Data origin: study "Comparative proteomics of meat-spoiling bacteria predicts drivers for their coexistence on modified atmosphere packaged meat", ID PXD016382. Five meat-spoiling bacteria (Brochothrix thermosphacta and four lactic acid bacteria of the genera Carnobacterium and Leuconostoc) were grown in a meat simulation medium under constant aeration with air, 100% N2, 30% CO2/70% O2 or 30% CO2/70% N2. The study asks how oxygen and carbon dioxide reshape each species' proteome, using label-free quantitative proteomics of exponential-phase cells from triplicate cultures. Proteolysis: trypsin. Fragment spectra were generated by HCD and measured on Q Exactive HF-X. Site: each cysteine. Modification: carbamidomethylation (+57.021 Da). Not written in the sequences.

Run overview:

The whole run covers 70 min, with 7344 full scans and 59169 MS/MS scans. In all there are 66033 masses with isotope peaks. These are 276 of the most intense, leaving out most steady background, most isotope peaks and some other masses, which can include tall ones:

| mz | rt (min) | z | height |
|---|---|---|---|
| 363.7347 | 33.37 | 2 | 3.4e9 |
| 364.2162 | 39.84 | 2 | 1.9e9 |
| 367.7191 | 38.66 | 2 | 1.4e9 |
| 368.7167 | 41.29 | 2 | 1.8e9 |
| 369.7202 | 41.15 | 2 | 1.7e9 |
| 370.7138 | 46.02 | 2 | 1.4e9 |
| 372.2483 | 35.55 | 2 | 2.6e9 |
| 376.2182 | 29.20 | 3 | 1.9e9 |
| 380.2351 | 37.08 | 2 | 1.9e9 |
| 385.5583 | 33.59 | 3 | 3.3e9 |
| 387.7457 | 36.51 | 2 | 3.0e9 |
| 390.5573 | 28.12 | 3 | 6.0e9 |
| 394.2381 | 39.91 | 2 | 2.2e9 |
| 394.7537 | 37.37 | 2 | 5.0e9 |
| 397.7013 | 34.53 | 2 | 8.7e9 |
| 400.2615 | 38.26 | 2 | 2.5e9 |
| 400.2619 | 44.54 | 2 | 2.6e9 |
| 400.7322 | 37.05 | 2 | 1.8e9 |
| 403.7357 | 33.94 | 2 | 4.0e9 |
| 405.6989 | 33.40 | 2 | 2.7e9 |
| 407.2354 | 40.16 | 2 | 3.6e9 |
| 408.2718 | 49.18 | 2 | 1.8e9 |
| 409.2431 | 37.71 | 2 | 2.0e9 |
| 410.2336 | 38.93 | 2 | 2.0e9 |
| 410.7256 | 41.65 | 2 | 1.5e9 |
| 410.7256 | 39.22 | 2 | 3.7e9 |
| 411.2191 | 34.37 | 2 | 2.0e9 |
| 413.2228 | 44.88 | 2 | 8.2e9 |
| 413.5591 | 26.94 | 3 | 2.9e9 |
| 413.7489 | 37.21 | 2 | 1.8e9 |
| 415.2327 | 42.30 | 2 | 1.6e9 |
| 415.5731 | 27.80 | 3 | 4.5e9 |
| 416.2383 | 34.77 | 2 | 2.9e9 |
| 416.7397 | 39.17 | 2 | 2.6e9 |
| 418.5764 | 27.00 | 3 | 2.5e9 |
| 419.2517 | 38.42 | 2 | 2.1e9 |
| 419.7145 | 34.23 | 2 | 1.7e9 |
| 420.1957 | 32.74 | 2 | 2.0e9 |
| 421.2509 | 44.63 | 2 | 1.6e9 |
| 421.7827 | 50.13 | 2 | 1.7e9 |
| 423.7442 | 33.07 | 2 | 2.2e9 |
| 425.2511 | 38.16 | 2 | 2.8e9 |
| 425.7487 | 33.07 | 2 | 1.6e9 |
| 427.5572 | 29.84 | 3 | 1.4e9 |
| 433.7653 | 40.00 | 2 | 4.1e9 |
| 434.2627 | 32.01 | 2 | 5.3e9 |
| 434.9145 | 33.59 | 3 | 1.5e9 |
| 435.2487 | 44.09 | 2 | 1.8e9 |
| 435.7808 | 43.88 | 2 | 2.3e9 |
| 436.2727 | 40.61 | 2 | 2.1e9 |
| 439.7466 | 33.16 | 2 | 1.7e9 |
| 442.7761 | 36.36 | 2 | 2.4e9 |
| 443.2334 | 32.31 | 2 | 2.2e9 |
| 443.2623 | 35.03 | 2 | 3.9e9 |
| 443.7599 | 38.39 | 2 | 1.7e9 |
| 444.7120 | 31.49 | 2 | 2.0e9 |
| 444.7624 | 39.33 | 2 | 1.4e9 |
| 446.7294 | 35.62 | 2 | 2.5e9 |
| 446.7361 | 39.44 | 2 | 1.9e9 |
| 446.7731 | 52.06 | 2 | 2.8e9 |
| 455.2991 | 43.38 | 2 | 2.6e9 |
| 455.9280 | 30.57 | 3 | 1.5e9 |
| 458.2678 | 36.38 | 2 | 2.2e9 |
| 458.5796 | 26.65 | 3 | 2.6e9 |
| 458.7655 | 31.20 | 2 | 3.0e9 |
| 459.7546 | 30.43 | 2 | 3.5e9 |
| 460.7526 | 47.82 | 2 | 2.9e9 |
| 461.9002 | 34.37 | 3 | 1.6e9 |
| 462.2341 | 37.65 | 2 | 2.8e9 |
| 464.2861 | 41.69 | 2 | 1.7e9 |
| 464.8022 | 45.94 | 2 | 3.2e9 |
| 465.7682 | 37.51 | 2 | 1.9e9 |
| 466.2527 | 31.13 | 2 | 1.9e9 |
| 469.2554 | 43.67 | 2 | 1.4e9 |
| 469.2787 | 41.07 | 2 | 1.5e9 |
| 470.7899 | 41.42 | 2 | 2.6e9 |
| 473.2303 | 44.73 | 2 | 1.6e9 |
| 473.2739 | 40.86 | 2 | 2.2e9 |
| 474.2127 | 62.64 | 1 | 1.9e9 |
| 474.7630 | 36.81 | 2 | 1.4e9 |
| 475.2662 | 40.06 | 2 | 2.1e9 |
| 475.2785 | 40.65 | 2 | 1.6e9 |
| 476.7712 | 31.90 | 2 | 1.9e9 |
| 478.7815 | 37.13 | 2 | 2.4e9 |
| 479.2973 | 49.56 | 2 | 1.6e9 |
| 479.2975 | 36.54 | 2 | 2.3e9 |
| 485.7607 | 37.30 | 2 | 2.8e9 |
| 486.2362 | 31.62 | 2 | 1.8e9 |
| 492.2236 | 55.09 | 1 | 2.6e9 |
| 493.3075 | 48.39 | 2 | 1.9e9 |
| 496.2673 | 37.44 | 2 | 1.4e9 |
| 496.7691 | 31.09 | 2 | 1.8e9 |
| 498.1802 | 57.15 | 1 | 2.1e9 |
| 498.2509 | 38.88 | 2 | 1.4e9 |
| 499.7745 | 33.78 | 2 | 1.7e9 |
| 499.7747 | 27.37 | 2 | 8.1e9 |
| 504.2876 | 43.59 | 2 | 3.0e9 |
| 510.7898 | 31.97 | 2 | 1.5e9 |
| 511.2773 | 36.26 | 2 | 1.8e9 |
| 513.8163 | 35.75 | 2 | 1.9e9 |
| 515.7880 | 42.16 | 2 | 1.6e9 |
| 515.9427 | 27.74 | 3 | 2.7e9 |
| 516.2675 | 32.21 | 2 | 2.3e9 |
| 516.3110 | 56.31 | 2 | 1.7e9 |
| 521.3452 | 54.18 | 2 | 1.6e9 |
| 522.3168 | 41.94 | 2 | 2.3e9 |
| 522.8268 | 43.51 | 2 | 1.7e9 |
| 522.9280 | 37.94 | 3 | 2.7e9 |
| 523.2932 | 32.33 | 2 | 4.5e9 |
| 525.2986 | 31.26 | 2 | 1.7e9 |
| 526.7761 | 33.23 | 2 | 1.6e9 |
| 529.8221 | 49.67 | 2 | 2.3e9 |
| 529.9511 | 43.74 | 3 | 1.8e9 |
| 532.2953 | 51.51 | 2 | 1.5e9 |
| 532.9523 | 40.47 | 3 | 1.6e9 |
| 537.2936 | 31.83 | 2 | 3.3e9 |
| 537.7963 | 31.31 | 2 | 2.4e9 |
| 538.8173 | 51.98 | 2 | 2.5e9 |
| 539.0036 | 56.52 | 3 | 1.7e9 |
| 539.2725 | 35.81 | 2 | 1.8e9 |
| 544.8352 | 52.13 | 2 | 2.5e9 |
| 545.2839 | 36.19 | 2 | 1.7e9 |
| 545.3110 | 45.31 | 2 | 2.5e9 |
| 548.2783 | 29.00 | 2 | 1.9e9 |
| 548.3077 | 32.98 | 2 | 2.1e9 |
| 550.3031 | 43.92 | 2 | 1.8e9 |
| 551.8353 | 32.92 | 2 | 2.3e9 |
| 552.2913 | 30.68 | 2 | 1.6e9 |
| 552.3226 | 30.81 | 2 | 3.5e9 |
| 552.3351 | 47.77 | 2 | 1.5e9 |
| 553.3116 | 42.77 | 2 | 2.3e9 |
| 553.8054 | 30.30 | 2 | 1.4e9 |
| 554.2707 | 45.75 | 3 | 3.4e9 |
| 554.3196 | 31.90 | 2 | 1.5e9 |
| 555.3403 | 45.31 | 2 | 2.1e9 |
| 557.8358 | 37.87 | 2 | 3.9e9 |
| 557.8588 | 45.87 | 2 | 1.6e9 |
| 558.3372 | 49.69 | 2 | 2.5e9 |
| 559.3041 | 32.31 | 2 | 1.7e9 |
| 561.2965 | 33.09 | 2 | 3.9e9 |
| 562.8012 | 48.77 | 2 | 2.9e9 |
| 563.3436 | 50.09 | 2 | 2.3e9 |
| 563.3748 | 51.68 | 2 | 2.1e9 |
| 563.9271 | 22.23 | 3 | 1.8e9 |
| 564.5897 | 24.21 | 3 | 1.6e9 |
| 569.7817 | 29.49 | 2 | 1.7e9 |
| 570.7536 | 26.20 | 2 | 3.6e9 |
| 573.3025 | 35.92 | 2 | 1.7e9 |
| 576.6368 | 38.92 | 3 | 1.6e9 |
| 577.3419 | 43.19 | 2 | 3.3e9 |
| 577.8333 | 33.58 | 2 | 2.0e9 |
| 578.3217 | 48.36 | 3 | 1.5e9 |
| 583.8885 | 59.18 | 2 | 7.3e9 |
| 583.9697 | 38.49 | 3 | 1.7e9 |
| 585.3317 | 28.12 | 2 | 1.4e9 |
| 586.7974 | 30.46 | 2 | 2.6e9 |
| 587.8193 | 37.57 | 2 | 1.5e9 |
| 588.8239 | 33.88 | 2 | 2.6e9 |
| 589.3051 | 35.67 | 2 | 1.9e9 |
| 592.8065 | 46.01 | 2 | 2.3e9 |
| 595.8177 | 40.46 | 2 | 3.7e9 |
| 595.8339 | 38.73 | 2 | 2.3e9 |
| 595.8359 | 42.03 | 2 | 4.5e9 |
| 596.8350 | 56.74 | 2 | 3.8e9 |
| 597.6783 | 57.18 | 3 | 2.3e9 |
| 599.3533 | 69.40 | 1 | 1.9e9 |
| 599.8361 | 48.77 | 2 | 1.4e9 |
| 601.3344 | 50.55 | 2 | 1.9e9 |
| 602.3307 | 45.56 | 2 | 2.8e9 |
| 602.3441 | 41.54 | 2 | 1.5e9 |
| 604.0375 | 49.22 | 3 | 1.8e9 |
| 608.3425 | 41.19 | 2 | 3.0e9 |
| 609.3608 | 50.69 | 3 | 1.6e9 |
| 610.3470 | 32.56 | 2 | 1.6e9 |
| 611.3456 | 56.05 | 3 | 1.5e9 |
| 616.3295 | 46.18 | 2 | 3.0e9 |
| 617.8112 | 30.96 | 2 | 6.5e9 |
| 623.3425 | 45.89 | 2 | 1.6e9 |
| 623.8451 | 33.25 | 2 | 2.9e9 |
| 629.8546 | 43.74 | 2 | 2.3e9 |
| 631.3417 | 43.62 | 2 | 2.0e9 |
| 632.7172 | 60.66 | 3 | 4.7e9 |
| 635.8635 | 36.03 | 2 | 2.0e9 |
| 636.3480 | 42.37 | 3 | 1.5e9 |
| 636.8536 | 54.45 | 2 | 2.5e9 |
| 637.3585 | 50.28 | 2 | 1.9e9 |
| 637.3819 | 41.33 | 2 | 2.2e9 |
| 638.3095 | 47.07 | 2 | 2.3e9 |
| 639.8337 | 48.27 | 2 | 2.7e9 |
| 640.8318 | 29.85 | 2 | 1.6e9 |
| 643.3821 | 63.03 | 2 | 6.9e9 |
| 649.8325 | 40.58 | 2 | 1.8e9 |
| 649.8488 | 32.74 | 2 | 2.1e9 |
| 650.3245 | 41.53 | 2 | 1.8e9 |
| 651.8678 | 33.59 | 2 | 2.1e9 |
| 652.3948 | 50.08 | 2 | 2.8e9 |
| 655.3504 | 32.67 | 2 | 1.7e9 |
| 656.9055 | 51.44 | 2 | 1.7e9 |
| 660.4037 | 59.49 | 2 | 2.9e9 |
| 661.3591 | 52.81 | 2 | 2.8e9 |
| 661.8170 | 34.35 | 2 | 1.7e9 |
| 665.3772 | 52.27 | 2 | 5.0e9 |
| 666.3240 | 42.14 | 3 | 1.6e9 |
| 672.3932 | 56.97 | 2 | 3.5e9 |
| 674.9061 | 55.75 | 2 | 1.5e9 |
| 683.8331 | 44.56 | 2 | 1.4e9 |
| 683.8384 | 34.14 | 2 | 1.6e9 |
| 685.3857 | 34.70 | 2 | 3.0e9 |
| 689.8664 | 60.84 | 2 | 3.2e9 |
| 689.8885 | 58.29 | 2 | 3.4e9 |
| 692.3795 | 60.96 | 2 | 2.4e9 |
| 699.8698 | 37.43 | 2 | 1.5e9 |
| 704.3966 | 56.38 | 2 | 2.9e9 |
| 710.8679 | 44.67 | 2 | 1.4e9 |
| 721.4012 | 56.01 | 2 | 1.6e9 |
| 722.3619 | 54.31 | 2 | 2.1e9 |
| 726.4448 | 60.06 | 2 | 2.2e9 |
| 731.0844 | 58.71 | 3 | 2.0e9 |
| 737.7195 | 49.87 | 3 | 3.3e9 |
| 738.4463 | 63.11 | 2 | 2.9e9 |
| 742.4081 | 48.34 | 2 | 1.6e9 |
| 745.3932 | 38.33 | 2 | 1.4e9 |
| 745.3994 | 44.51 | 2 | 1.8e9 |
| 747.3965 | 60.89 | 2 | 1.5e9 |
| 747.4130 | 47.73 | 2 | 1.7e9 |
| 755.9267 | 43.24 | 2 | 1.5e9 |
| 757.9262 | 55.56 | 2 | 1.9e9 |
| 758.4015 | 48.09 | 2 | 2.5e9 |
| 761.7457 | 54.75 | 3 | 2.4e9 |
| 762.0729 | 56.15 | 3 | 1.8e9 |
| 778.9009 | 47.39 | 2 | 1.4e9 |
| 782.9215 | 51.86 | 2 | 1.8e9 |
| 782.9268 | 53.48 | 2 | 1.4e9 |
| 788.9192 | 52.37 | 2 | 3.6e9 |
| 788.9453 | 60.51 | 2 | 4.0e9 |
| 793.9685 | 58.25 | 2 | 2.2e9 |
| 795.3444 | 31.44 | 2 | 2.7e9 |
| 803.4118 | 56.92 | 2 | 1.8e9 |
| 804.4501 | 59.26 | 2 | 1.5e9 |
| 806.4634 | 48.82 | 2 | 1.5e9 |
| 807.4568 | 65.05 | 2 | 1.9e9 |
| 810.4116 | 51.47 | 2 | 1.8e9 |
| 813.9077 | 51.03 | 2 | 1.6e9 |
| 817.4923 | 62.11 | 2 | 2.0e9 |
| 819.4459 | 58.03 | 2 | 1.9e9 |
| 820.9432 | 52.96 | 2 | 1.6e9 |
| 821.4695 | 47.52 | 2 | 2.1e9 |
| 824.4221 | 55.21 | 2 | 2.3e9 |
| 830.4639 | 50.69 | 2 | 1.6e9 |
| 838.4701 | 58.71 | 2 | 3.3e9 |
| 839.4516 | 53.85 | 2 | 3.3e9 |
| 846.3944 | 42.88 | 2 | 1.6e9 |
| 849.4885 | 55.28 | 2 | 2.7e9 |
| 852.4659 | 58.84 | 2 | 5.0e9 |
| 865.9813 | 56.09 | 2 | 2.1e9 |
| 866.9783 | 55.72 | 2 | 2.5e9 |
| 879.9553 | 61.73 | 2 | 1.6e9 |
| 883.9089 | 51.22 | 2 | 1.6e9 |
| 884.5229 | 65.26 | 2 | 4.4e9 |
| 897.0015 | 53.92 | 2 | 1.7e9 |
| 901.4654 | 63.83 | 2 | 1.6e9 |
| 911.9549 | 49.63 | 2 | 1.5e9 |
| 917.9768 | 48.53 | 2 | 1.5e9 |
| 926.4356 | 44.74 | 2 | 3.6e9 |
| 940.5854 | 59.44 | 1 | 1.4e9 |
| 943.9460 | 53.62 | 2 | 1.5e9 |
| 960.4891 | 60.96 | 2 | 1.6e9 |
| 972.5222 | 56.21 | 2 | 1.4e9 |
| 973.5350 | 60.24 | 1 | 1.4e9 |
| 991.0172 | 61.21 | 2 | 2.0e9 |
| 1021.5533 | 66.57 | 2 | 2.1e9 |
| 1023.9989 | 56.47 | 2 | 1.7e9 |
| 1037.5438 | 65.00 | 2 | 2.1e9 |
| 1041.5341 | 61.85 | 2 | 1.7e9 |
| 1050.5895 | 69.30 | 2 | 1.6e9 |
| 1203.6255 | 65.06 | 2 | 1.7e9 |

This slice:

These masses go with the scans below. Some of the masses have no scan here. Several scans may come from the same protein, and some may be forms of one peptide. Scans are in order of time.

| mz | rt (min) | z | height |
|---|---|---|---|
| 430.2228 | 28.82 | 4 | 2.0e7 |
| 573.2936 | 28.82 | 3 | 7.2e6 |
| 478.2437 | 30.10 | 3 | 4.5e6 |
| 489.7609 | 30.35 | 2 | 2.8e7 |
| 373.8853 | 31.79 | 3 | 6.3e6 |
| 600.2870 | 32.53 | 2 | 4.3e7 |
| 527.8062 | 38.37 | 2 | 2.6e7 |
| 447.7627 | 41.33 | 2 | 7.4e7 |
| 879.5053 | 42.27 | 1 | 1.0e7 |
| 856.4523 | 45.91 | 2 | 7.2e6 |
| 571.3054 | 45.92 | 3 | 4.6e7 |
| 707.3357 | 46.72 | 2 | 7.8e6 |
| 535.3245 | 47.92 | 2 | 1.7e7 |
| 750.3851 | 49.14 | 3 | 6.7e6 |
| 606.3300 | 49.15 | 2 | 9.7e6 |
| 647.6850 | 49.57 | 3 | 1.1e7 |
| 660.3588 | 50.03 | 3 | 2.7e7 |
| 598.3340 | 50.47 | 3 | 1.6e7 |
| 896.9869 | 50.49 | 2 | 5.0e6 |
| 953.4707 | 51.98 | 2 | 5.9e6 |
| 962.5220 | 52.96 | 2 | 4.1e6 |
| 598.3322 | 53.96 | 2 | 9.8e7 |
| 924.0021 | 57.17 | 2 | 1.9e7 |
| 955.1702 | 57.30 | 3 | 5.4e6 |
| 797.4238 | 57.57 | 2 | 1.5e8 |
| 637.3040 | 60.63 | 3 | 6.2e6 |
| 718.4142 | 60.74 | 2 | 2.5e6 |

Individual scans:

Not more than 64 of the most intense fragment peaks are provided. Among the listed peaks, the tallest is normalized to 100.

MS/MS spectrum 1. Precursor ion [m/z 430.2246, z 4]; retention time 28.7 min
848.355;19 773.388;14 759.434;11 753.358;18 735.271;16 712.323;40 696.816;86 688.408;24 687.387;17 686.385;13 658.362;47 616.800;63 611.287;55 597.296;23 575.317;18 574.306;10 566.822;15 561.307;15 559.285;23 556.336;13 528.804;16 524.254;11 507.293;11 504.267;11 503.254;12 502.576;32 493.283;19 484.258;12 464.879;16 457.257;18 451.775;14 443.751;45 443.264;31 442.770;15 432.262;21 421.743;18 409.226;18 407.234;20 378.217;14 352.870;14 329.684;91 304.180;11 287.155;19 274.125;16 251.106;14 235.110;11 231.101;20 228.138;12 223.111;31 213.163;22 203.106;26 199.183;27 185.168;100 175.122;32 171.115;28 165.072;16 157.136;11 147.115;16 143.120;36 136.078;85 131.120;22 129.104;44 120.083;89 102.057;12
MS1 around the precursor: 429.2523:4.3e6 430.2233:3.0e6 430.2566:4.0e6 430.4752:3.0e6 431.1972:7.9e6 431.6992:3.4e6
Top candidate: VILCDSEKDPEKER - 99%
Source protein: LacI family transcriptional regulator (CNY62_08270, A0A1D2K5J4)
Explained peaks:
185.168  a2
329.684  y5++
696.816  y11++
616.800  y10++
658.362  y5
175.122  y1
502.576  y12+++
559.285  y9++
213.163  b2
432.262  y3
753.358  y12++
464.879  y11+++
561.307  y4
773.388  y6
102.057  imm E

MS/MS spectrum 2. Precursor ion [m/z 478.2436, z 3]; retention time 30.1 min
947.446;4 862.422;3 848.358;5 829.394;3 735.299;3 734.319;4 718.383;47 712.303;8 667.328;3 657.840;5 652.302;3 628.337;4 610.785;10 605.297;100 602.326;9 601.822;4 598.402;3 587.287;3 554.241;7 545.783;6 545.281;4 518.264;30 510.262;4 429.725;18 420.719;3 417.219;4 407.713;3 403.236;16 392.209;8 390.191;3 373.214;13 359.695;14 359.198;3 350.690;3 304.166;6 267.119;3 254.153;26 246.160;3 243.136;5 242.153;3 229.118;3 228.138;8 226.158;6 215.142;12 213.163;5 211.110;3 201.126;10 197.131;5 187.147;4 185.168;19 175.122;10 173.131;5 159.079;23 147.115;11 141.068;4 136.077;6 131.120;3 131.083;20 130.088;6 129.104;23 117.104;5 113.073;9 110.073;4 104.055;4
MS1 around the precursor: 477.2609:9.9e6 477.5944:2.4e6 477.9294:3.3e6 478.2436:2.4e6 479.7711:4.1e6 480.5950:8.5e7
Compared with scan 1, this peptide measures about 285.16 Da lighter. Shared peaks include that scan's b2. Shifted by that mass, divided by the ion's charge: scan 1's y11++ to 554.241 (y9++ here), y12++ to 610.785 (y10++ here).
Top candidate: VILCDSEKDPEK - 90%
Source protein: LacI family transcriptional regulator (CNY62_08270, A0A1D2K5J4)
Explained peaks:
129.104  y1-H2O
185.168  a2
373.214  y3
147.115  y1
610.785  y10++
554.241  y9++
130.088  y1-NH3
213.163  b2
947.446  y8
667.328  y11++

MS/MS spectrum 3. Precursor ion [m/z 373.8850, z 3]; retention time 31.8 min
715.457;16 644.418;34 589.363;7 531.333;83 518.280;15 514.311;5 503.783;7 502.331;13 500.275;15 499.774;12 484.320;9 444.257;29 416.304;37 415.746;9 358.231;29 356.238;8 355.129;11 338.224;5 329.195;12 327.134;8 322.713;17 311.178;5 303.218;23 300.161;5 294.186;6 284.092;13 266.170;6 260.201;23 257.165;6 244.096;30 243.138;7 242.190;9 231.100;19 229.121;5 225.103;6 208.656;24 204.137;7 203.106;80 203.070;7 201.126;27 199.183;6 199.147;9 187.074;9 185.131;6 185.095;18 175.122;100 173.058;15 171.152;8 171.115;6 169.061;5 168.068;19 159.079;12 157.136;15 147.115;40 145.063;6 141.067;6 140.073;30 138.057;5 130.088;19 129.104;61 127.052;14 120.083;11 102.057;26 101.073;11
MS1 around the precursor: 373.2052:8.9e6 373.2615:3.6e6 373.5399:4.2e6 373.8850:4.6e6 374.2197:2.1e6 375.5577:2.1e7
Top candidate: LKSDSSELLK - 45%; alternatively LKSDSSEILK - 45%
Source protein: LacI family transcriptional regulator (CNY62_08270, A0A1D2K5J4)
Explained peaks under the best match:
129.104  y1-H2O
147.115  y1
102.057  imm E
260.201  y2
130.088  y1-NH3
502.331  y4
484.320  y4-H2O
242.190  b2
589.363  y5
503.783  y9++

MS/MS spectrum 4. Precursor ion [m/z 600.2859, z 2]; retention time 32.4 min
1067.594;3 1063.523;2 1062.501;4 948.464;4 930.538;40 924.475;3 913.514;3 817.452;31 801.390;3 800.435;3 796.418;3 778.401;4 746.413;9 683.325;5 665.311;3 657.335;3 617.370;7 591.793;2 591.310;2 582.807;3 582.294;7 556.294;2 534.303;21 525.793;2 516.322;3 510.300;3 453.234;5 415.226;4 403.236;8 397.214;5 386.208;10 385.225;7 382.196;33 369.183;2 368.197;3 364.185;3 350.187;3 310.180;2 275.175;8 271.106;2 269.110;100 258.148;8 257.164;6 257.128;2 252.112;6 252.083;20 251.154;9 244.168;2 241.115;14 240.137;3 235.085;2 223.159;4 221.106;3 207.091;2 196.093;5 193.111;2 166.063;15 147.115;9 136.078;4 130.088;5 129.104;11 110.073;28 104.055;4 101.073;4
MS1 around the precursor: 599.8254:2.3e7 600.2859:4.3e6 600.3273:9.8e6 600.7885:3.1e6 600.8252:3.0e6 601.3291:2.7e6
Top candidate: HNFGSPYSYK - 90%
Source protein: Peptide ABC transporter substrate-binding protein (CNY62_02685, A0A1D2LUF9)
Explained peaks:
110.073  imm H
129.104  y1-H2O
147.115  y1
252.112  b2
397.214  y3
130.088  y1-NH3
1062.501  y9
136.078  imm Y
948.464  y8
657.335  y5
801.390  y7
310.180  y2
235.085  b2-NH3
Likely interfering peptide: MHLAETIQQK, 2+, precursor 599.83. Ions: b2 269.110, y2 275.175, b3 382.196, y3 403.236, b4 453.234, y4 516.322, y5 617.370, b6 683.325, y6 746.413, b7 796.418, y7 817.452, b8 924.475, y8 930.538, y9 1067.594

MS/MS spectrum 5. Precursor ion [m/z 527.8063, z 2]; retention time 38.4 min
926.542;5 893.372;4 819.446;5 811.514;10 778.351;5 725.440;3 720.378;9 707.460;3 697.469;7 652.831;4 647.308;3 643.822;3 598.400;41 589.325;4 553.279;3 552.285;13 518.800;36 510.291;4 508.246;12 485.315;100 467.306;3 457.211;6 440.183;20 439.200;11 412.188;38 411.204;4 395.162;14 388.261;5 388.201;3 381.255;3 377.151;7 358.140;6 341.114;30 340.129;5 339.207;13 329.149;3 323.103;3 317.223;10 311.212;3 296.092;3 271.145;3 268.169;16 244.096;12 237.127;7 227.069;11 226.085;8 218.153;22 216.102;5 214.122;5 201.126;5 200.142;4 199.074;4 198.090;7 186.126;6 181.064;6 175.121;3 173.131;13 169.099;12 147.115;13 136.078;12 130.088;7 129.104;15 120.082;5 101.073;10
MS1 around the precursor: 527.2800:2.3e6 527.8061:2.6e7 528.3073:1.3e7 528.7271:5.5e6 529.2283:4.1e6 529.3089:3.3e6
Top candidate: QDNVIPAVAK - 99%
Source protein: Peptide ABC transporter substrate-binding protein (CNY62_02685, A0A1D2LUF9)
Explained peaks:
485.315  y5
598.400  y6
518.800  prec-H2O++
341.114  b3-NH3
218.153  y2
440.183  b4-NH3
268.169  int PAV
129.104  y1-H2O
552.285  b5-H2O
147.115  y1
339.207  int PAVA
244.096  b2
169.099  int PA
227.069  b2-NH3
439.200  b4-H2O
101.073  a1
811.514  y8
317.223  y3
720.378  b7-H2O
226.085  b2-H2O
697.469  y7
130.088  y1-NH3
358.140  b3
457.211  b4
186.126  int NV-CO
926.542  y9
340.129  b3-H2O
214.122  int NV
388.261  y4
201.126  y2-NH3
216.102  a2
819.446  b8-H2O
200.142  y2-H2O
381.255  int VIPA
329.149  int DNV

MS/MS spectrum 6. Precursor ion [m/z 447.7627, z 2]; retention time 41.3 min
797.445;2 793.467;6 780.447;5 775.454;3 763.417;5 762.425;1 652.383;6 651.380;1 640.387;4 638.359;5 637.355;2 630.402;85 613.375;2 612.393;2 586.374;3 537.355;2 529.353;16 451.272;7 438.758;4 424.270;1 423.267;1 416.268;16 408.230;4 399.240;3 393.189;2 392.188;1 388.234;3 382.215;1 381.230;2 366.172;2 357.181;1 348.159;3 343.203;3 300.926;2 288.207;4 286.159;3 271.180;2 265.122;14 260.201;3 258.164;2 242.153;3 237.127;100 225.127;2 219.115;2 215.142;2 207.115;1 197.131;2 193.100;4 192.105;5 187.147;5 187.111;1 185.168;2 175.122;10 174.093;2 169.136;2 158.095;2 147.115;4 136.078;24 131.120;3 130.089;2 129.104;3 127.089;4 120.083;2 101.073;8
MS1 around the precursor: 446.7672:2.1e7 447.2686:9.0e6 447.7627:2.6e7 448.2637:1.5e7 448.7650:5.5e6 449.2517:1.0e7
Top candidate: TYTIQLR - 99%
Source protein: Peptide ABC transporter substrate-binding protein (CNY62_02685, A0A1D2LUF9)
Explained peaks:
237.127  a2
630.402  y5
136.078  imm Y
529.353  y4
416.268  y3
265.122  b2
175.122  y1
101.073  imm Q
793.467  y6
187.147  int TI-CO
288.207  y2
438.758  prec-H2O++
388.234  y6-H2O++
399.240  y3-NH3
242.153  int IQ
775.454  y6-H2O
348.159  b3-H2O
343.203  int TIQ
271.180  y2-NH3
197.131  int TI-H2O
612.393  y5-H2O
158.095  y1-NH3
366.172  b3
215.142  int TI
613.375  y5-NH3

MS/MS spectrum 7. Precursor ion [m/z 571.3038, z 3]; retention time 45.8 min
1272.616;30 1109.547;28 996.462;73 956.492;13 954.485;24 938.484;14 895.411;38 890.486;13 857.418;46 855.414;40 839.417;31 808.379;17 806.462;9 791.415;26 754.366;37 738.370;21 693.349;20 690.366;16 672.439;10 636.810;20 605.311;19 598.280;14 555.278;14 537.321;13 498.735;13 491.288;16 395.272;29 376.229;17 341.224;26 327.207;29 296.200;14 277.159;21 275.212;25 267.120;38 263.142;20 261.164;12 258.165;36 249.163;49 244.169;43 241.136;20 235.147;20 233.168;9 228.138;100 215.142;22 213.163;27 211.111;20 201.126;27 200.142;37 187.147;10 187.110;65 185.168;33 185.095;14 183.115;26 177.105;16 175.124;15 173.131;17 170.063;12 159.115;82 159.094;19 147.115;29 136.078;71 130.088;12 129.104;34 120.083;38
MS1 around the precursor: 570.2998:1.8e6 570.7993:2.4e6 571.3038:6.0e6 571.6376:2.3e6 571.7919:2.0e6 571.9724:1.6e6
Top candidate: INLVYLTSDSDTDKK - 99%
Source protein: Peptide ABC transporter substrate-binding protein (CNY62_02685, A0A1D2LUF9)
Explained peaks:
228.138  b2
996.462  y9
136.078  imm Y
187.110  y3-NH3++
895.411  y8
200.142  a2
129.104  y1-H2O
1272.616  y11
147.115  y1
327.207  int NLV
1109.547  y10
341.224  b3
275.212  y2
636.810  y11++
693.349  y6
211.111  b2-NH3
376.229  int LVY
808.379  y7
491.288  y4
555.278  y10++
498.735  y9++
130.088  y1-NH3

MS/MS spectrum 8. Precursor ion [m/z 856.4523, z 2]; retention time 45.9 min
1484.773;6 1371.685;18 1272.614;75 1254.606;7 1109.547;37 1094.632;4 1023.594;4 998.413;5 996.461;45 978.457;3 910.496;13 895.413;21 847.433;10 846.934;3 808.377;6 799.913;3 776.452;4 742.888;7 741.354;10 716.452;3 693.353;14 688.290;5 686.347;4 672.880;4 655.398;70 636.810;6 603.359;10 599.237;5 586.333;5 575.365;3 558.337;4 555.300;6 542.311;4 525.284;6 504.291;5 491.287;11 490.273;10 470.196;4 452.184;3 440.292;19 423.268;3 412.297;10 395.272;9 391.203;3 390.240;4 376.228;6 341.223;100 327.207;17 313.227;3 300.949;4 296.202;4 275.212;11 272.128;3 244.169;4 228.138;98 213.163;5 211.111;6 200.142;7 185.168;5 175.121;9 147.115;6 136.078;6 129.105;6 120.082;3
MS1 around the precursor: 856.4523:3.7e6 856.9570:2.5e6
Same neutral mass as scan 7, at another charge and at about the same time. Shared peaks include that scan's y4, y6, y7, y8, y9, y10, y11 and y11++.
Top candidate: INLVYLTSDSDTDKK - 99%
Source protein: Peptide ABC transporter substrate-binding protein (CNY62_02685, A0A1D2LUF9)
Explained peaks:
341.223  b3
228.138  b2
1272.614  y11
996.461  y9
1109.547  y10
895.413  y8
440.292  b4
1371.685  y12
327.207  int NLV
693.353  y6
275.212  y2
491.287  y4
412.297  a4
603.359  b5
490.273  int NLVY
200.142  a2
742.888  y13++
1254.606  y11-H2O
129.105  y1-H2O
136.078  imm Y
636.810  y11++
376.228  int LVY
211.111  b2-NH3
147.115  y1
808.377  y7
1484.773  y13
586.333  b5-NH3
213.163  int LV
185.168  int LV-CO
390.240  y3
686.347  y12++
799.913  y14++
313.227  a3
575.365  a5
978.457  y9-H2O
423.268  b4-NH3

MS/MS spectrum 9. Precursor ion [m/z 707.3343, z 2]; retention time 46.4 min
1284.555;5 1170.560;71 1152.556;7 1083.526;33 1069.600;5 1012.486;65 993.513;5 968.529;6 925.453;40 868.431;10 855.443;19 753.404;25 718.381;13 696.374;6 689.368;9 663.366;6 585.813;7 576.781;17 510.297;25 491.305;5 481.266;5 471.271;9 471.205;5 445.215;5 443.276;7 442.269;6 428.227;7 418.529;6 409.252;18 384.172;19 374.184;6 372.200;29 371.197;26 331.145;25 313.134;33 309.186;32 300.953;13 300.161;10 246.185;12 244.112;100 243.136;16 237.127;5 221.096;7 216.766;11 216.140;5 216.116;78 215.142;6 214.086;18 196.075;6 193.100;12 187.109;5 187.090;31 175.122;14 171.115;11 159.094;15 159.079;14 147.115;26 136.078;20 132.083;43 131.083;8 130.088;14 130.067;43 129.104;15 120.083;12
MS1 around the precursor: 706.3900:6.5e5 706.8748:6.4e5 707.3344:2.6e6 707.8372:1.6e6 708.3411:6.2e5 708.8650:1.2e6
Top candidate: GWSASGDGWTYVK - 99%
Source protein: Peptide ABC transporter substrate-binding protein (CNY62_02685, A0A1D2LUF9)
Explained peaks:
244.112  b2
216.116  a2
1170.560  y11
1012.486  y9
925.453  y8
313.134  b3-H2O
1083.526  y10
147.115  y1
331.145  b3
510.297  y4
753.404  y6
136.078  imm Y
384.172  b4-H2O
409.252  y3
576.781  y11-H2O++
159.094  imm W
129.104  y1-H2O
159.079  int SA
130.088  y1-NH3
246.185  y2
868.431  y7
131.083  int SA-CO
1152.556  y11-H2O
471.205  b5-H2O

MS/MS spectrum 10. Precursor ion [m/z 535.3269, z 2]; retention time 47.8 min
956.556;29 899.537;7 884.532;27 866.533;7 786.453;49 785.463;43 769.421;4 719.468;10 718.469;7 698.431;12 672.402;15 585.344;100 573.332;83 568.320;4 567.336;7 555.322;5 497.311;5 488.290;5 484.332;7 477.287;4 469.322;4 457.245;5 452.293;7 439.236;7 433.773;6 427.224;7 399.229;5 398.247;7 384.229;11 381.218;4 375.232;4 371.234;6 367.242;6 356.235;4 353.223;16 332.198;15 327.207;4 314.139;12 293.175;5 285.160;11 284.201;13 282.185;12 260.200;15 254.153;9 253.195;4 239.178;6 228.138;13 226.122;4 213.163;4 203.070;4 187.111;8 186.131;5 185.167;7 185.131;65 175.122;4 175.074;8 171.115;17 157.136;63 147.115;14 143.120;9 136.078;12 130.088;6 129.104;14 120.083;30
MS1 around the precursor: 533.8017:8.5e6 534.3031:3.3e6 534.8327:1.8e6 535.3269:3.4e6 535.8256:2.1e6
Top candidate: IGINVPTDLK - 99%
Source protein: LacI family transcriptional regulator (CNY62_08270, A0A1D2K5J4)
Explained peaks:
573.332  y5
786.453  y7
956.556  y9
171.115  b2
260.200  y2
672.402  y6
129.104  y1-H2O
147.115  y1
284.201  b3
314.139  int PTD
384.229  int GINV
285.160  int GIN
143.120  a2
427.224  int PTDL
398.247  b4
899.537  y8
130.088  y1-NH3
555.322  y5-H2O
497.311  b5
769.421  y7-NH3
469.322  a5
381.218  b4-NH3
327.207  int INV
375.232  y3
Likely interfering peptide: ALVSLPGVGQK, 2+, precursor 534.83. Ions: b2 185.131, y3 332.198, b4 371.234, y5 488.290, y6 585.344, y7 698.431, y8 785.463, y9 884.532

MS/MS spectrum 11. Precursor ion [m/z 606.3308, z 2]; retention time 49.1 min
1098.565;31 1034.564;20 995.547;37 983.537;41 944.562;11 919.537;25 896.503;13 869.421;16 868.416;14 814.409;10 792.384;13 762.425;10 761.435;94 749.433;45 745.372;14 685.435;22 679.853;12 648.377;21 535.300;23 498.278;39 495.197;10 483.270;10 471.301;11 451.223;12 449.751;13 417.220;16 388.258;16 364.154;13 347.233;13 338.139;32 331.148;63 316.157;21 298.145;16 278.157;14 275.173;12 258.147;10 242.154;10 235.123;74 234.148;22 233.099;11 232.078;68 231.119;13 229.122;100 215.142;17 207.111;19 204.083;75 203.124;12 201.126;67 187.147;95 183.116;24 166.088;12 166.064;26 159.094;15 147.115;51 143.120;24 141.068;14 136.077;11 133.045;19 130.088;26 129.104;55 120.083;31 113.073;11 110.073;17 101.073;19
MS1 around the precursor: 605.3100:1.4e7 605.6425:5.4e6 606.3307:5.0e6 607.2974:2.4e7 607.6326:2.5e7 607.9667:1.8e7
Top candidate: IDSFTIM(ox)LQK - 99%
Source protein: Ribosomal RNA small subunit methyltransferase A (rsmA, A0A1D2KGN7)
Explained peaks:
229.122  b2
201.126  a2
129.104  y1-H2O
147.115  y1
749.433  y6
983.537  y8
1098.565  y9
120.083  imm F
130.088  y1-NH3
919.537  y8-CH4SO
535.300  y4
685.435  y6-CH4SO
316.157  b3
648.377  y5
1034.564  y9-CH4SO
101.073  imm Q
298.145  b3-H2O
388.258  y3
896.503  y7
275.173  y2
471.301  y4-CH4SO
483.270  y8-H2O++
258.147  y2-NH3
Likely interfering peptide: CAVMTFDPHPSMVLSK, 3+, precursor 607.30. Ions: b2 232.078, y2 234.148, b3 331.148, y3 347.233, y7 761.435, y9 995.547

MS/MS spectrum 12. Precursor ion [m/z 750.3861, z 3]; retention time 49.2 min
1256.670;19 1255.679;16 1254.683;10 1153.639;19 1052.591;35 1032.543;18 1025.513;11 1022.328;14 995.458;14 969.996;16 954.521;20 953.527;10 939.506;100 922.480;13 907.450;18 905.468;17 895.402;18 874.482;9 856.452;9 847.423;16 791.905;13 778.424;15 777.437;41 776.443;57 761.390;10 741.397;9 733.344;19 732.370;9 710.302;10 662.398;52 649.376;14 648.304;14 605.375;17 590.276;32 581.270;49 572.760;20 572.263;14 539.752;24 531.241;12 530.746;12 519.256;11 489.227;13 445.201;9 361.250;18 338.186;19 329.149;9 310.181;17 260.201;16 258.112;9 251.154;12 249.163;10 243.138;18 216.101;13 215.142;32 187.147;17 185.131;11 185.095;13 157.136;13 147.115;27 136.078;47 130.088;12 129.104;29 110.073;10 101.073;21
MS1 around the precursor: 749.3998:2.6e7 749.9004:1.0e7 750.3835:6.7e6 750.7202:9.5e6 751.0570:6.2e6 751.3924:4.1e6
Top candidate: QGDKYGTSSATTLYNGPFTLK - 99%
Source protein: Peptide ABC transporter substrate-binding protein (CNY62_02685, A0A1D2LUF9)
Explained peaks:
939.506  y8
776.443  y7
662.398  y6
136.078  imm Y
1052.591  y9
215.142  int TL
590.276  b12-H2O++
129.104  y1-H2O
147.115  y1
539.752  b11-H2O++
101.073  a1
1153.639  y10
361.250  y3
605.375  y5
187.147  int TL-CO
260.201  y2
995.458  b10
489.227  b10-H2O++
922.480  y8-NH3
130.088  y1-NH3
1254.683  y11
741.397  y14-H2O++
Likely interfering peptide: LAQEVQGNEHISALIESEQR, 3+, precursor 751.06. Ions: b2 185.131, y4 519.256, y5 648.304, y6 761.390, y9 1032.543

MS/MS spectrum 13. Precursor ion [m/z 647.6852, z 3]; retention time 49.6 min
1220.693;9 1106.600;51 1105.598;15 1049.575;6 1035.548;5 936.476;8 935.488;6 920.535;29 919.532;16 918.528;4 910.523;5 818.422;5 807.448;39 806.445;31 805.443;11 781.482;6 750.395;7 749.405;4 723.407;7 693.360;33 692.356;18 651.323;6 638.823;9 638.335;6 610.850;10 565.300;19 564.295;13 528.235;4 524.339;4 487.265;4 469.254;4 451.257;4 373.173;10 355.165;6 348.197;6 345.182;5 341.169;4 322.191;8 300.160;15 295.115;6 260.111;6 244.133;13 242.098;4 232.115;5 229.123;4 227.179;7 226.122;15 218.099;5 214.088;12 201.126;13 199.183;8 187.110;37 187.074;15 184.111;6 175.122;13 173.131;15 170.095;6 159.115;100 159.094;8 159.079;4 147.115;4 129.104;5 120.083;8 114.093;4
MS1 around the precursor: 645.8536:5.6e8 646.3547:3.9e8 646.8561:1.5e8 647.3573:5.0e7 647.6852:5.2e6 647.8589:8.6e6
Top candidate: TVFM(ox)PQPNVESAVVHLR picked at isotope +1 - 90%
Source protein: Ribosomal RNA small subunit methyltransferase A (rsmA, A0A1D2KGN7)
Explained peaks:
173.131  a2
175.122  y1
201.126  b2
610.850  y11++
1220.693  y11
120.083  imm F
723.407  y13++
348.197  b3
781.482  y7
910.523  y8
524.339  y4

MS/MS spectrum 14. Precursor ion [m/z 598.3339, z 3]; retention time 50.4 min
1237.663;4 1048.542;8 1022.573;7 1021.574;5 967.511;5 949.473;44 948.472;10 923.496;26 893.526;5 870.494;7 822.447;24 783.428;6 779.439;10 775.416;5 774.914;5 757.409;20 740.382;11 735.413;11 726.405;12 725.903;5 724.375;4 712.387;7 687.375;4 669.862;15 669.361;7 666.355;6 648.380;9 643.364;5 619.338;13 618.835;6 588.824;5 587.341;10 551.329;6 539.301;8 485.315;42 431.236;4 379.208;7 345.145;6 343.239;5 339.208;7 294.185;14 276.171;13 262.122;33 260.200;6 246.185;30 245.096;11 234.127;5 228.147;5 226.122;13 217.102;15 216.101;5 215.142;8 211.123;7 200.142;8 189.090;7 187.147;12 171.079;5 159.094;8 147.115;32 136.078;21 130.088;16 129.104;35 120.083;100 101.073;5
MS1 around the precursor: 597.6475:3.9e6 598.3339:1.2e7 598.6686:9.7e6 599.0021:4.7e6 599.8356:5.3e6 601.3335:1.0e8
Top candidate: KTLWNNLTSSYPQLK - 99%
Source protein: Ribosomal RNA small subunit methyltransferase A (rsmA, A0A1D2KGN7)
Explained peaks:
485.315  y4
129.104  y1-H2O
147.115  y1
923.496  y8
822.447  y7
136.078  imm Y
757.409  b6
130.088  y1-NH3
740.382  b6-NH3
735.413  y6
648.380  y5
159.094  imm W
379.208  b6++
339.208  int PQL
870.494  b7
260.200  y2
101.073  imm Q
643.364  b5
343.239  b3

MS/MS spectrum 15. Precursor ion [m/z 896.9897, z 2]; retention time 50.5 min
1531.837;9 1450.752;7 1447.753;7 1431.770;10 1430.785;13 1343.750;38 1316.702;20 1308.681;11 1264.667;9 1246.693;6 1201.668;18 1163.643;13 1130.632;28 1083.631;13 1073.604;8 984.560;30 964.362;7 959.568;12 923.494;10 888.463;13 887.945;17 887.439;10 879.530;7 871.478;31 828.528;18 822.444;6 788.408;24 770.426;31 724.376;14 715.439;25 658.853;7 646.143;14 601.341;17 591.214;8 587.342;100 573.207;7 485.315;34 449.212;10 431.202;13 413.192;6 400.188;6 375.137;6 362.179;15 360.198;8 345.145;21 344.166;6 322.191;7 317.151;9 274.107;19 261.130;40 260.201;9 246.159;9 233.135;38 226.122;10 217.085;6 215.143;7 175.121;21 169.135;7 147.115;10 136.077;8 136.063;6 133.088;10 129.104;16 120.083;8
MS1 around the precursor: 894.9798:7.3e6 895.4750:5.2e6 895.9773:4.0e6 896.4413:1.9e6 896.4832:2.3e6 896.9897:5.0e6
Top candidate: M(ox)ITSPYVITPEQLQR picked at isotope +1 - 90%
Source protein: Putative phosphatase (yqeG, A0A2X0S1L9)
Explained peaks:
261.130  b2
233.135  a2
1343.750  y11
871.478  y7
770.426  y6
984.560  y8
175.121  y1
362.179  b3
431.202  b4-H2O
1083.631  y9
1430.785  y12
449.212  b4
1531.837  y13
360.198  int PYV
136.077  imm Y
344.166  b3-H2O
1246.693  y10
Likely interfering peptide: TDGAMDAGNMLKPMLAR, 2+, precursor 896.44. Ions: b2 217.085, y2 246.159, b3 274.107, b4 345.145, y5 587.342, b6 591.214, y6 715.439, y7 828.528, y8 959.568, b10 964.362, y9 1073.604, y10 1130.632, y11 1201.668, y12 1316.702

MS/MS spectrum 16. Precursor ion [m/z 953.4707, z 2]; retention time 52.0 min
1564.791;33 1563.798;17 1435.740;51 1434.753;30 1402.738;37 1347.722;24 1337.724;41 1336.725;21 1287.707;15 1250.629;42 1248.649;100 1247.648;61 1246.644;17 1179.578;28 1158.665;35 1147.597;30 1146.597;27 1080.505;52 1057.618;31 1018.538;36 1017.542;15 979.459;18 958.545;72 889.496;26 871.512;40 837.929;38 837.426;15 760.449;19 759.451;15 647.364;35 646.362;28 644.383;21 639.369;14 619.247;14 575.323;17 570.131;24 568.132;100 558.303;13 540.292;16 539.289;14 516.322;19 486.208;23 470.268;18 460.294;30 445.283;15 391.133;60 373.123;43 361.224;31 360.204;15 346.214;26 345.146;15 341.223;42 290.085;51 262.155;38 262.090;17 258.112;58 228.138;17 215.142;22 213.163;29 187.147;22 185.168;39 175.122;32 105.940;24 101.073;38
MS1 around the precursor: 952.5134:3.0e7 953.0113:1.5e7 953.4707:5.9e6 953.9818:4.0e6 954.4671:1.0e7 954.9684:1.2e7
Top candidate: CETIDETVSGAVQAVQAK - 90%
Source protein: Phosphotransacetylase (BTBSAS_100103, A0A291BVQ7)
Explained peaks:
958.545  y10
391.133  b3
290.085  b2
373.123  b3-H2O
871.512  y9
101.073  imm Q
1402.738  y14
1158.665  y12
1057.618  y11
346.214  y3
486.208  b4-H2O
644.383  y6
516.322  y5
262.090  a2
228.138  int GAV
1287.707  y13
445.283  y4
619.247  b5
Likely interfering peptide: TLEEGQAVTFEVEDGQR, 2+, precursor 954.47. Ions: y1 175.122, b2 215.142, y3 360.204, y8 979.459, y9 1080.505, y10 1179.578

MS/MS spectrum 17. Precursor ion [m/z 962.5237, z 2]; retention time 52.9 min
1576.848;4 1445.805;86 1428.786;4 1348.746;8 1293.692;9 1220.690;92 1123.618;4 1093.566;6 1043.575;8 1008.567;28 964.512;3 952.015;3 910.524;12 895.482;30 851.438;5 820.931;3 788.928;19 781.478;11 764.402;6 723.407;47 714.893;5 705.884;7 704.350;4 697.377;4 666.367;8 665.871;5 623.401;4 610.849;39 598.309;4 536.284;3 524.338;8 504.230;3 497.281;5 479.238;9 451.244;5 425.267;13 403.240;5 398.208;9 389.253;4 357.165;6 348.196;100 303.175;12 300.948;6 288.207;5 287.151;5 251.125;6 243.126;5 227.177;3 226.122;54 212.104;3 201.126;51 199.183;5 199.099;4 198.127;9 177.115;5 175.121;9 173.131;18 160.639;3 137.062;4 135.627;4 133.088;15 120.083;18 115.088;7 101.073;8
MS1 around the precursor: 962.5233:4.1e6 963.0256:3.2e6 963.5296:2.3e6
Top candidate: TVFMPQPNVESAVVHLR - 99%
Source protein: Ribosomal RNA small subunit methyltransferase A (rsmA, A0A1D2KGN7)
Explained peaks:
348.196  b3
1220.690  y11
1445.805  y13
226.122  int PQ
201.126  b2
723.407  y13++
610.849  y11++
788.928  y14++
120.083  imm F
173.131  a2
425.267  y3
910.524  y8
781.478  y7
175.121  y1
198.127  int PQ-CO
479.238  b4
524.338  y4
666.367  y12-NH3++
1348.746  y12
101.073  imm Q
357.165  int MPQ
714.893  y13-NH3++
451.244  a4
665.871  y12-H2O++
288.207  y2
704.350  b6
1576.848  y14
1428.786  y13-NH3
623.401  y5
504.230  int FMPQ
212.104  int PN

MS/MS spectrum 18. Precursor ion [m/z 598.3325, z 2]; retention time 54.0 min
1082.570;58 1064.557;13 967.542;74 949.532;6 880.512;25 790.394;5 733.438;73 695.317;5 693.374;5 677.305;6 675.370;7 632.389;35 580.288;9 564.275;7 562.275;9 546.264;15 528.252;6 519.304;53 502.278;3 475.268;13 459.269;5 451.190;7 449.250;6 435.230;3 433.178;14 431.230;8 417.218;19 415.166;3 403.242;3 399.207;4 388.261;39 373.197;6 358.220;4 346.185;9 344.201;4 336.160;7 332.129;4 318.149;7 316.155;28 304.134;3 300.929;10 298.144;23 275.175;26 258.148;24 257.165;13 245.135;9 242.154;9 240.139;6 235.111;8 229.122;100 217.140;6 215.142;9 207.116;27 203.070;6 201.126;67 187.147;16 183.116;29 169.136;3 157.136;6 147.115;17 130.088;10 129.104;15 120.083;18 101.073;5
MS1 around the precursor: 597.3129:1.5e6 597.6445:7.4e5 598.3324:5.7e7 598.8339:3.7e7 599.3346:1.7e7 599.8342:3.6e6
Against scan 11, this peptide measures about 16.00 Da lighter. Recurring here: scan 11's b2, b3, y1, y2 and y3. Moved by the same mass: scan 11's y4 to 519.304, y5 to 632.389, y6 to 733.438, y7 to 880.512, y8 to 967.542.
Top candidate: IDSFTIMLQK - 99%
Source protein: Ribosomal RNA small subunit methyltransferase A (rsmA, A0A1D2KGN7)
Explained peaks:
229.122  b2
967.542  y8
733.438  y6
201.126  a2
1082.570  y9
519.304  y4
388.261  y3
632.389  y5
316.155  b3
207.116  int SF-CO
275.175  y2
880.512  y7
258.148  y2-NH3
298.144  b3-H2O
120.083  imm F
147.115  y1
187.147  int TI-CO
546.264  b5-H2O
129.104  y1-H2O
1064.557  y9-H2O
475.268  y8-H2O++
257.165  y2-H2O
130.088  y1-NH3
215.142  int TI
346.185  int TIM
242.154  int LQ
245.135  int IM
235.111  int SF
564.275  b5
451.190  int DSFT
318.149  int SFT-H2O
336.160  int SFT
373.197  int MLQ
949.532  y8-H2O
217.140  int IM-CO
203.070  int DS
101.073  imm Q
790.394  b7-H2O
459.269  int TIML
358.220  y6-H2O++
502.278  y4-NH3

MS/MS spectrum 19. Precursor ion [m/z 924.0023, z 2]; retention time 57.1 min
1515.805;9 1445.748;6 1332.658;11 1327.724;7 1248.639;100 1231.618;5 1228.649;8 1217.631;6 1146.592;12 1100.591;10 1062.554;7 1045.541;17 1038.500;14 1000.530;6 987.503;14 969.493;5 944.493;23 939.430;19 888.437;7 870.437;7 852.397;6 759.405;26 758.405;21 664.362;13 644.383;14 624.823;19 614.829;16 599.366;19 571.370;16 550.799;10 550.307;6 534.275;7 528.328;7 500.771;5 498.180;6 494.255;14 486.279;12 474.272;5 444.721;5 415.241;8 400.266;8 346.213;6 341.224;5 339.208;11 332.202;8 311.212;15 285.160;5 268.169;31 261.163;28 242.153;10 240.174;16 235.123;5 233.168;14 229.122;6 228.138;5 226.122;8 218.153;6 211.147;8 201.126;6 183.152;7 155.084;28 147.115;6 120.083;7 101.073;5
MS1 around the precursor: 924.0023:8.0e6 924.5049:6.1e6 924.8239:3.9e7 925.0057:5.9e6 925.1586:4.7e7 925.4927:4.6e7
Top candidate: FLAPGIPIVSSNNFEGGK - 90%
Source protein: LacI family transcriptional regulator (CNY62_08270, A0A1D2K5J4)
Explained peaks:
1248.639  y12
268.169  int PGI
261.163  b2
758.405  y15++
624.823  y12++
599.366  b6
939.430  y9
571.370  a6
233.168  a2
1038.500  y10
486.279  b5
339.208  int LAPG
1515.805  y15
226.122  int APG
332.202  b3
120.083  imm F
147.115  y1
852.397  y8
1231.618  y12-NH3

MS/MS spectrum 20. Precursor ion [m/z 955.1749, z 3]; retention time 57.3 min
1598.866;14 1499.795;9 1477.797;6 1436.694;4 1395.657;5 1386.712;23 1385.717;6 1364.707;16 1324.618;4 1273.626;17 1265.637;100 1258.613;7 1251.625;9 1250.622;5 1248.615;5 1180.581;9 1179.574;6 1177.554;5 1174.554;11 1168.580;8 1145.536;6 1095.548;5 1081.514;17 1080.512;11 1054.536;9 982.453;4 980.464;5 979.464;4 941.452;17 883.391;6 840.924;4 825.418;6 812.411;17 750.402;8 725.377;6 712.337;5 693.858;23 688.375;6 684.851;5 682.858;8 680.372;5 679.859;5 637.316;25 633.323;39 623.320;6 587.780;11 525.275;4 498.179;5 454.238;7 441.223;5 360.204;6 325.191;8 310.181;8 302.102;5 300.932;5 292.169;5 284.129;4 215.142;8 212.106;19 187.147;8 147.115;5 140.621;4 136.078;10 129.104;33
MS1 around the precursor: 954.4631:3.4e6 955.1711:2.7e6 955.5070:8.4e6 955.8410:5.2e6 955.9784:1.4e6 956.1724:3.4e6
Top candidate: KYPGEIQGDADVLIVPNIESGNLMYK - 99%
Source protein: Phosphotransacetylase (BTBSAS_100103, A0A291BVQ7)
Explained peaks:
1265.637  y11
633.323  y11++
129.104  y1-H2O
637.316  b12++
693.858  b13++
1386.712  b13
212.106  int PN
812.411  y7
1273.626  b12
941.452  y8
1364.707  y12
1598.866  b15
1174.554  b11
587.780  b11++
136.078  imm Y
1054.536  y9
1499.795  b14
325.191  int PNI
1168.580  y10
682.858  y12++
310.181  y2
750.402  b14++
454.238  int PNIE
725.377  y6
688.375  b6
1477.797  y13
292.169  b2
1248.615  y11-NH3
147.115  y1
684.851  b13-H2O++
302.102  int DAD
441.223  y3
284.129  int PGE
525.275  int PGEIQ
Likely interfering peptide: TLEEGQAVTFEVEDGQR, 2+, precursor 954.46. Ions: b2 215.142, y3 360.204, y8 979.464, y9 1080.512, y10 1179.574, y11 1250.622

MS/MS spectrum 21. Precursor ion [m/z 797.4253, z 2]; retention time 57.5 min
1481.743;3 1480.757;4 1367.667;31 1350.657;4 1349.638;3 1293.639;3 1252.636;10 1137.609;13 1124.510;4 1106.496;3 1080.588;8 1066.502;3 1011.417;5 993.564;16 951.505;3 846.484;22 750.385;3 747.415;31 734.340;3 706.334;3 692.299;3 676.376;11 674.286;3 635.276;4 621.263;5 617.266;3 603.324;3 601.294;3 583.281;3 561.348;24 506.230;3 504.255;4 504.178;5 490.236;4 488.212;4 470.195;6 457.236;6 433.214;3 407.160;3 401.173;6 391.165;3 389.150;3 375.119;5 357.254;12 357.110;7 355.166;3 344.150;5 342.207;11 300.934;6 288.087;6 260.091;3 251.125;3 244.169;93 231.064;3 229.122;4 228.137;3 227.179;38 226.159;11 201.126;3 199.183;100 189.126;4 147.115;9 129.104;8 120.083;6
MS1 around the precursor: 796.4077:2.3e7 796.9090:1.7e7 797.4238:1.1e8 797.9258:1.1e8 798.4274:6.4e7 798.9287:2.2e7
Top candidate: ILDDGSFVADGFIPK - 99%
Source protein: Peptide ABC transporter substrate-binding protein (CNY62_02685, A0A1D2LUF9)
Explained peaks:
199.183  a2
244.169  y2
227.179  b2
747.415  y7
1367.667  y13
561.348  y5
846.484  y8
993.564  y9
1137.609  y11
357.254  y3
226.159  y2-H2O
342.207  b3
676.376  y6
1252.636  y12
147.115  y1
129.104  y1-H2O
1080.588  y10
120.083  imm F
457.236  b4
401.173  int LDDG
288.087  int DDG
375.119  int DDGS
344.150  int LDD
229.122  int LD
1480.757  y14
407.160  int DGSF
391.165  int ADGF
601.294  b6
260.091  int DGS
231.064  int DD
433.214  int FVAD
583.281  b6-H2O
201.126  int LD-CO

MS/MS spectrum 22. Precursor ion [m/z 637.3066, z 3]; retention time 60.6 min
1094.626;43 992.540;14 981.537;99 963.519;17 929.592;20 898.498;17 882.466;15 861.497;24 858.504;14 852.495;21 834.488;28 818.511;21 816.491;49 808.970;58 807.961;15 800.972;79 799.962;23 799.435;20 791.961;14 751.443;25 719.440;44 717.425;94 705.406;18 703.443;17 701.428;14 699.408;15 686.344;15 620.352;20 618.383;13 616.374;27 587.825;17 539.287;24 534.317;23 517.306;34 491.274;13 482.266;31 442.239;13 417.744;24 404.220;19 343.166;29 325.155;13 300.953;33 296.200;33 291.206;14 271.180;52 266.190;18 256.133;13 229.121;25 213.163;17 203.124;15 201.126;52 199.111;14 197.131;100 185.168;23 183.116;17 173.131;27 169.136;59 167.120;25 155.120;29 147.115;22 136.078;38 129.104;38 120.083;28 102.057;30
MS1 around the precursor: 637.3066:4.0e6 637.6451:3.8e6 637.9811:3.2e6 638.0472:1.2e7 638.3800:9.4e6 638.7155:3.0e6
Top candidate: no reliable match

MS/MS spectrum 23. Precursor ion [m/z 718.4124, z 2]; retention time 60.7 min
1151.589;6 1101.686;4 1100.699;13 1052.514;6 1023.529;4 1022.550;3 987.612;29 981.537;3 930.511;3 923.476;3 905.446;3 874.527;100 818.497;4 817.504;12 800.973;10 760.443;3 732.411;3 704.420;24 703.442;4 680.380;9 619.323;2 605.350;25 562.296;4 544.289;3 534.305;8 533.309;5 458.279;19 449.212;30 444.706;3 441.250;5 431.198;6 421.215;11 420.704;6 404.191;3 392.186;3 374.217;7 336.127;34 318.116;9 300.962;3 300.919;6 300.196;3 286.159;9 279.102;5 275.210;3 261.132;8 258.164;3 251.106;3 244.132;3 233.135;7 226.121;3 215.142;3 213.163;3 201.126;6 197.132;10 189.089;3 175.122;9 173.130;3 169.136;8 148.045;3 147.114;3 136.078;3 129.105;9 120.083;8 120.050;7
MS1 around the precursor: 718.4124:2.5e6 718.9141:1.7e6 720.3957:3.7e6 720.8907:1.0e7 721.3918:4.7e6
Top candidate: STM(ox)LIGLVFPSVR - 99%
Source protein: LacI family transcriptional regulator (CNY62_08270, A0A1D2K5J4)
Explained peaks:
874.527  y8
336.127  b3
449.212  b4
987.612  y9
605.350  y5
704.420  y6
458.279  y4
1100.699  y10
817.504  y7
421.215  a4
318.116  b3-H2O
175.122  y1
120.083  imm F
534.305  a5
261.132  int M(ox)L
374.217  int M(ox)LI
233.135  int M(ox)L-CO
431.198  b4-H2O
441.250  y4-NH3
562.296  b5
544.289  b5-H2O
189.089  b2
213.163  int LV
732.411  b7
619.323  b6

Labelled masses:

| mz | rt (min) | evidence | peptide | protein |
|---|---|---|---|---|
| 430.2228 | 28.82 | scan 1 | VILCDSEKDPEKER | LacI family transcriptional regulator (A0A1D2K5J4) |
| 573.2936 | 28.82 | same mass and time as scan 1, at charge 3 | VILCDSEKDPEKER | LacI family transcriptional regulator (A0A1D2K5J4) |
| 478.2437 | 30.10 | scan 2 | VILCDSEKDPEK | LacI family transcriptional regulator (A0A1D2K5J4) |
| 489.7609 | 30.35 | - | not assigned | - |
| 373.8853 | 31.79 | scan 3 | LKSDSSELLK (I or L uncertain) | LacI family transcriptional regulator (A0A1D2K5J4) |
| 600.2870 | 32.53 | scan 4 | HNFGSPYSYK | Peptide ABC transporter substrate-binding protein (A0A1D2LUF9) |
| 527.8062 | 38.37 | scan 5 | QDNVIPAVAK | Peptide ABC transporter substrate-binding protein (A0A1D2LUF9) |
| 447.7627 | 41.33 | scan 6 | TYTIQLR | Peptide ABC transporter substrate-binding protein (A0A1D2LUF9) |
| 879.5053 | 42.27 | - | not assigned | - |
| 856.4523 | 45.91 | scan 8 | INLVYLTSDSDTDKK | Peptide ABC transporter substrate-binding protein (A0A1D2LUF9) |
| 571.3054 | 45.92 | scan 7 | INLVYLTSDSDTDKK | Peptide ABC transporter substrate-binding protein (A0A1D2LUF9) |
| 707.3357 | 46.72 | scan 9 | GWSASGDGWTYVK | Peptide ABC transporter substrate-binding protein (A0A1D2LUF9) |
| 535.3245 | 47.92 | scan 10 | IGINVPTDLK | LacI family transcriptional regulator (A0A1D2K5J4) |
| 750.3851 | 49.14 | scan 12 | QGDKYGTSSATTLYNGPFTLK | Peptide ABC transporter substrate-binding protein (A0A1D2LUF9) |
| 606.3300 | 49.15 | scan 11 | IDSFTIM(ox)LQK | rsmA |
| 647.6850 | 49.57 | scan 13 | TVFM(ox)PQPNVESAVVHLR picked at isotope +1 | rsmA |
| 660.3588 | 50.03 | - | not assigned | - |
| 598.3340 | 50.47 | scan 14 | KTLWNNLTSSYPQLK | rsmA |
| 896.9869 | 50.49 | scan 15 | M(ox)ITSPYVITPEQLQR picked at isotope +1 | yqeG |
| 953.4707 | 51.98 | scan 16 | CETIDETVSGAVQAVQAK | Phosphotransacetylase (A0A291BVQ7) |
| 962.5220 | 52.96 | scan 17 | TVFMPQPNVESAVVHLR | rsmA |
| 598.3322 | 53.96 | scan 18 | IDSFTIMLQK | rsmA |
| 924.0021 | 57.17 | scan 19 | FLAPGIPIVSSNNFEGGK | LacI family transcriptional regulator (A0A1D2K5J4) |
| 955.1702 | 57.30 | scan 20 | KYPGEIQGDADVLIVPNIESGNLMYK | Phosphotransacetylase (A0A291BVQ7) |
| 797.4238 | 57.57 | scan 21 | ILDDGSFVADGFIPK | Peptide ABC transporter substrate-binding protein (A0A1D2LUF9) |
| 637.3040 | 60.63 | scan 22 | not assigned | - |
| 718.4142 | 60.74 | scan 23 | STM(ox)LIGLVFPSVR | LacI family transcriptional regulator (A0A1D2K5J4) |

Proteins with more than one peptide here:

- Scans 1, 2, 3, 10, 19 and 23: 6 peptides of LacI family transcriptional regulator (CNY62_08270, A0A1D2K5J4). These scans cover residues 59-71, 93-106, 145-162, 212-221 and 255-264 of its 326 residues.
- Scans 4, 5, 6, 7, 8, 9, 12 and 21: 7 peptides of Peptide ABC transporter substrate-binding protein (CNY62_02685, A0A1D2LUF9). These scans cover residues 79-88, 99-105, 202-235, 332-346, 389-403 and 535-544 of its 549 residues.
- Scans 11, 13, 14, 17 and 18: 3 peptides of Ribosomal RNA small subunit methyltransferase A (rsmA, A0A1D2KGN7). These scans cover residues 148-157, 194-210 and 238-252 of its 297 residues.
- Scans 16 and 20: 2 peptides of Phosphotransacetylase (BTBSAS_100103, A0A291BVQ7). These scans cover residues 56-73 and 211-236 of its 282 residues.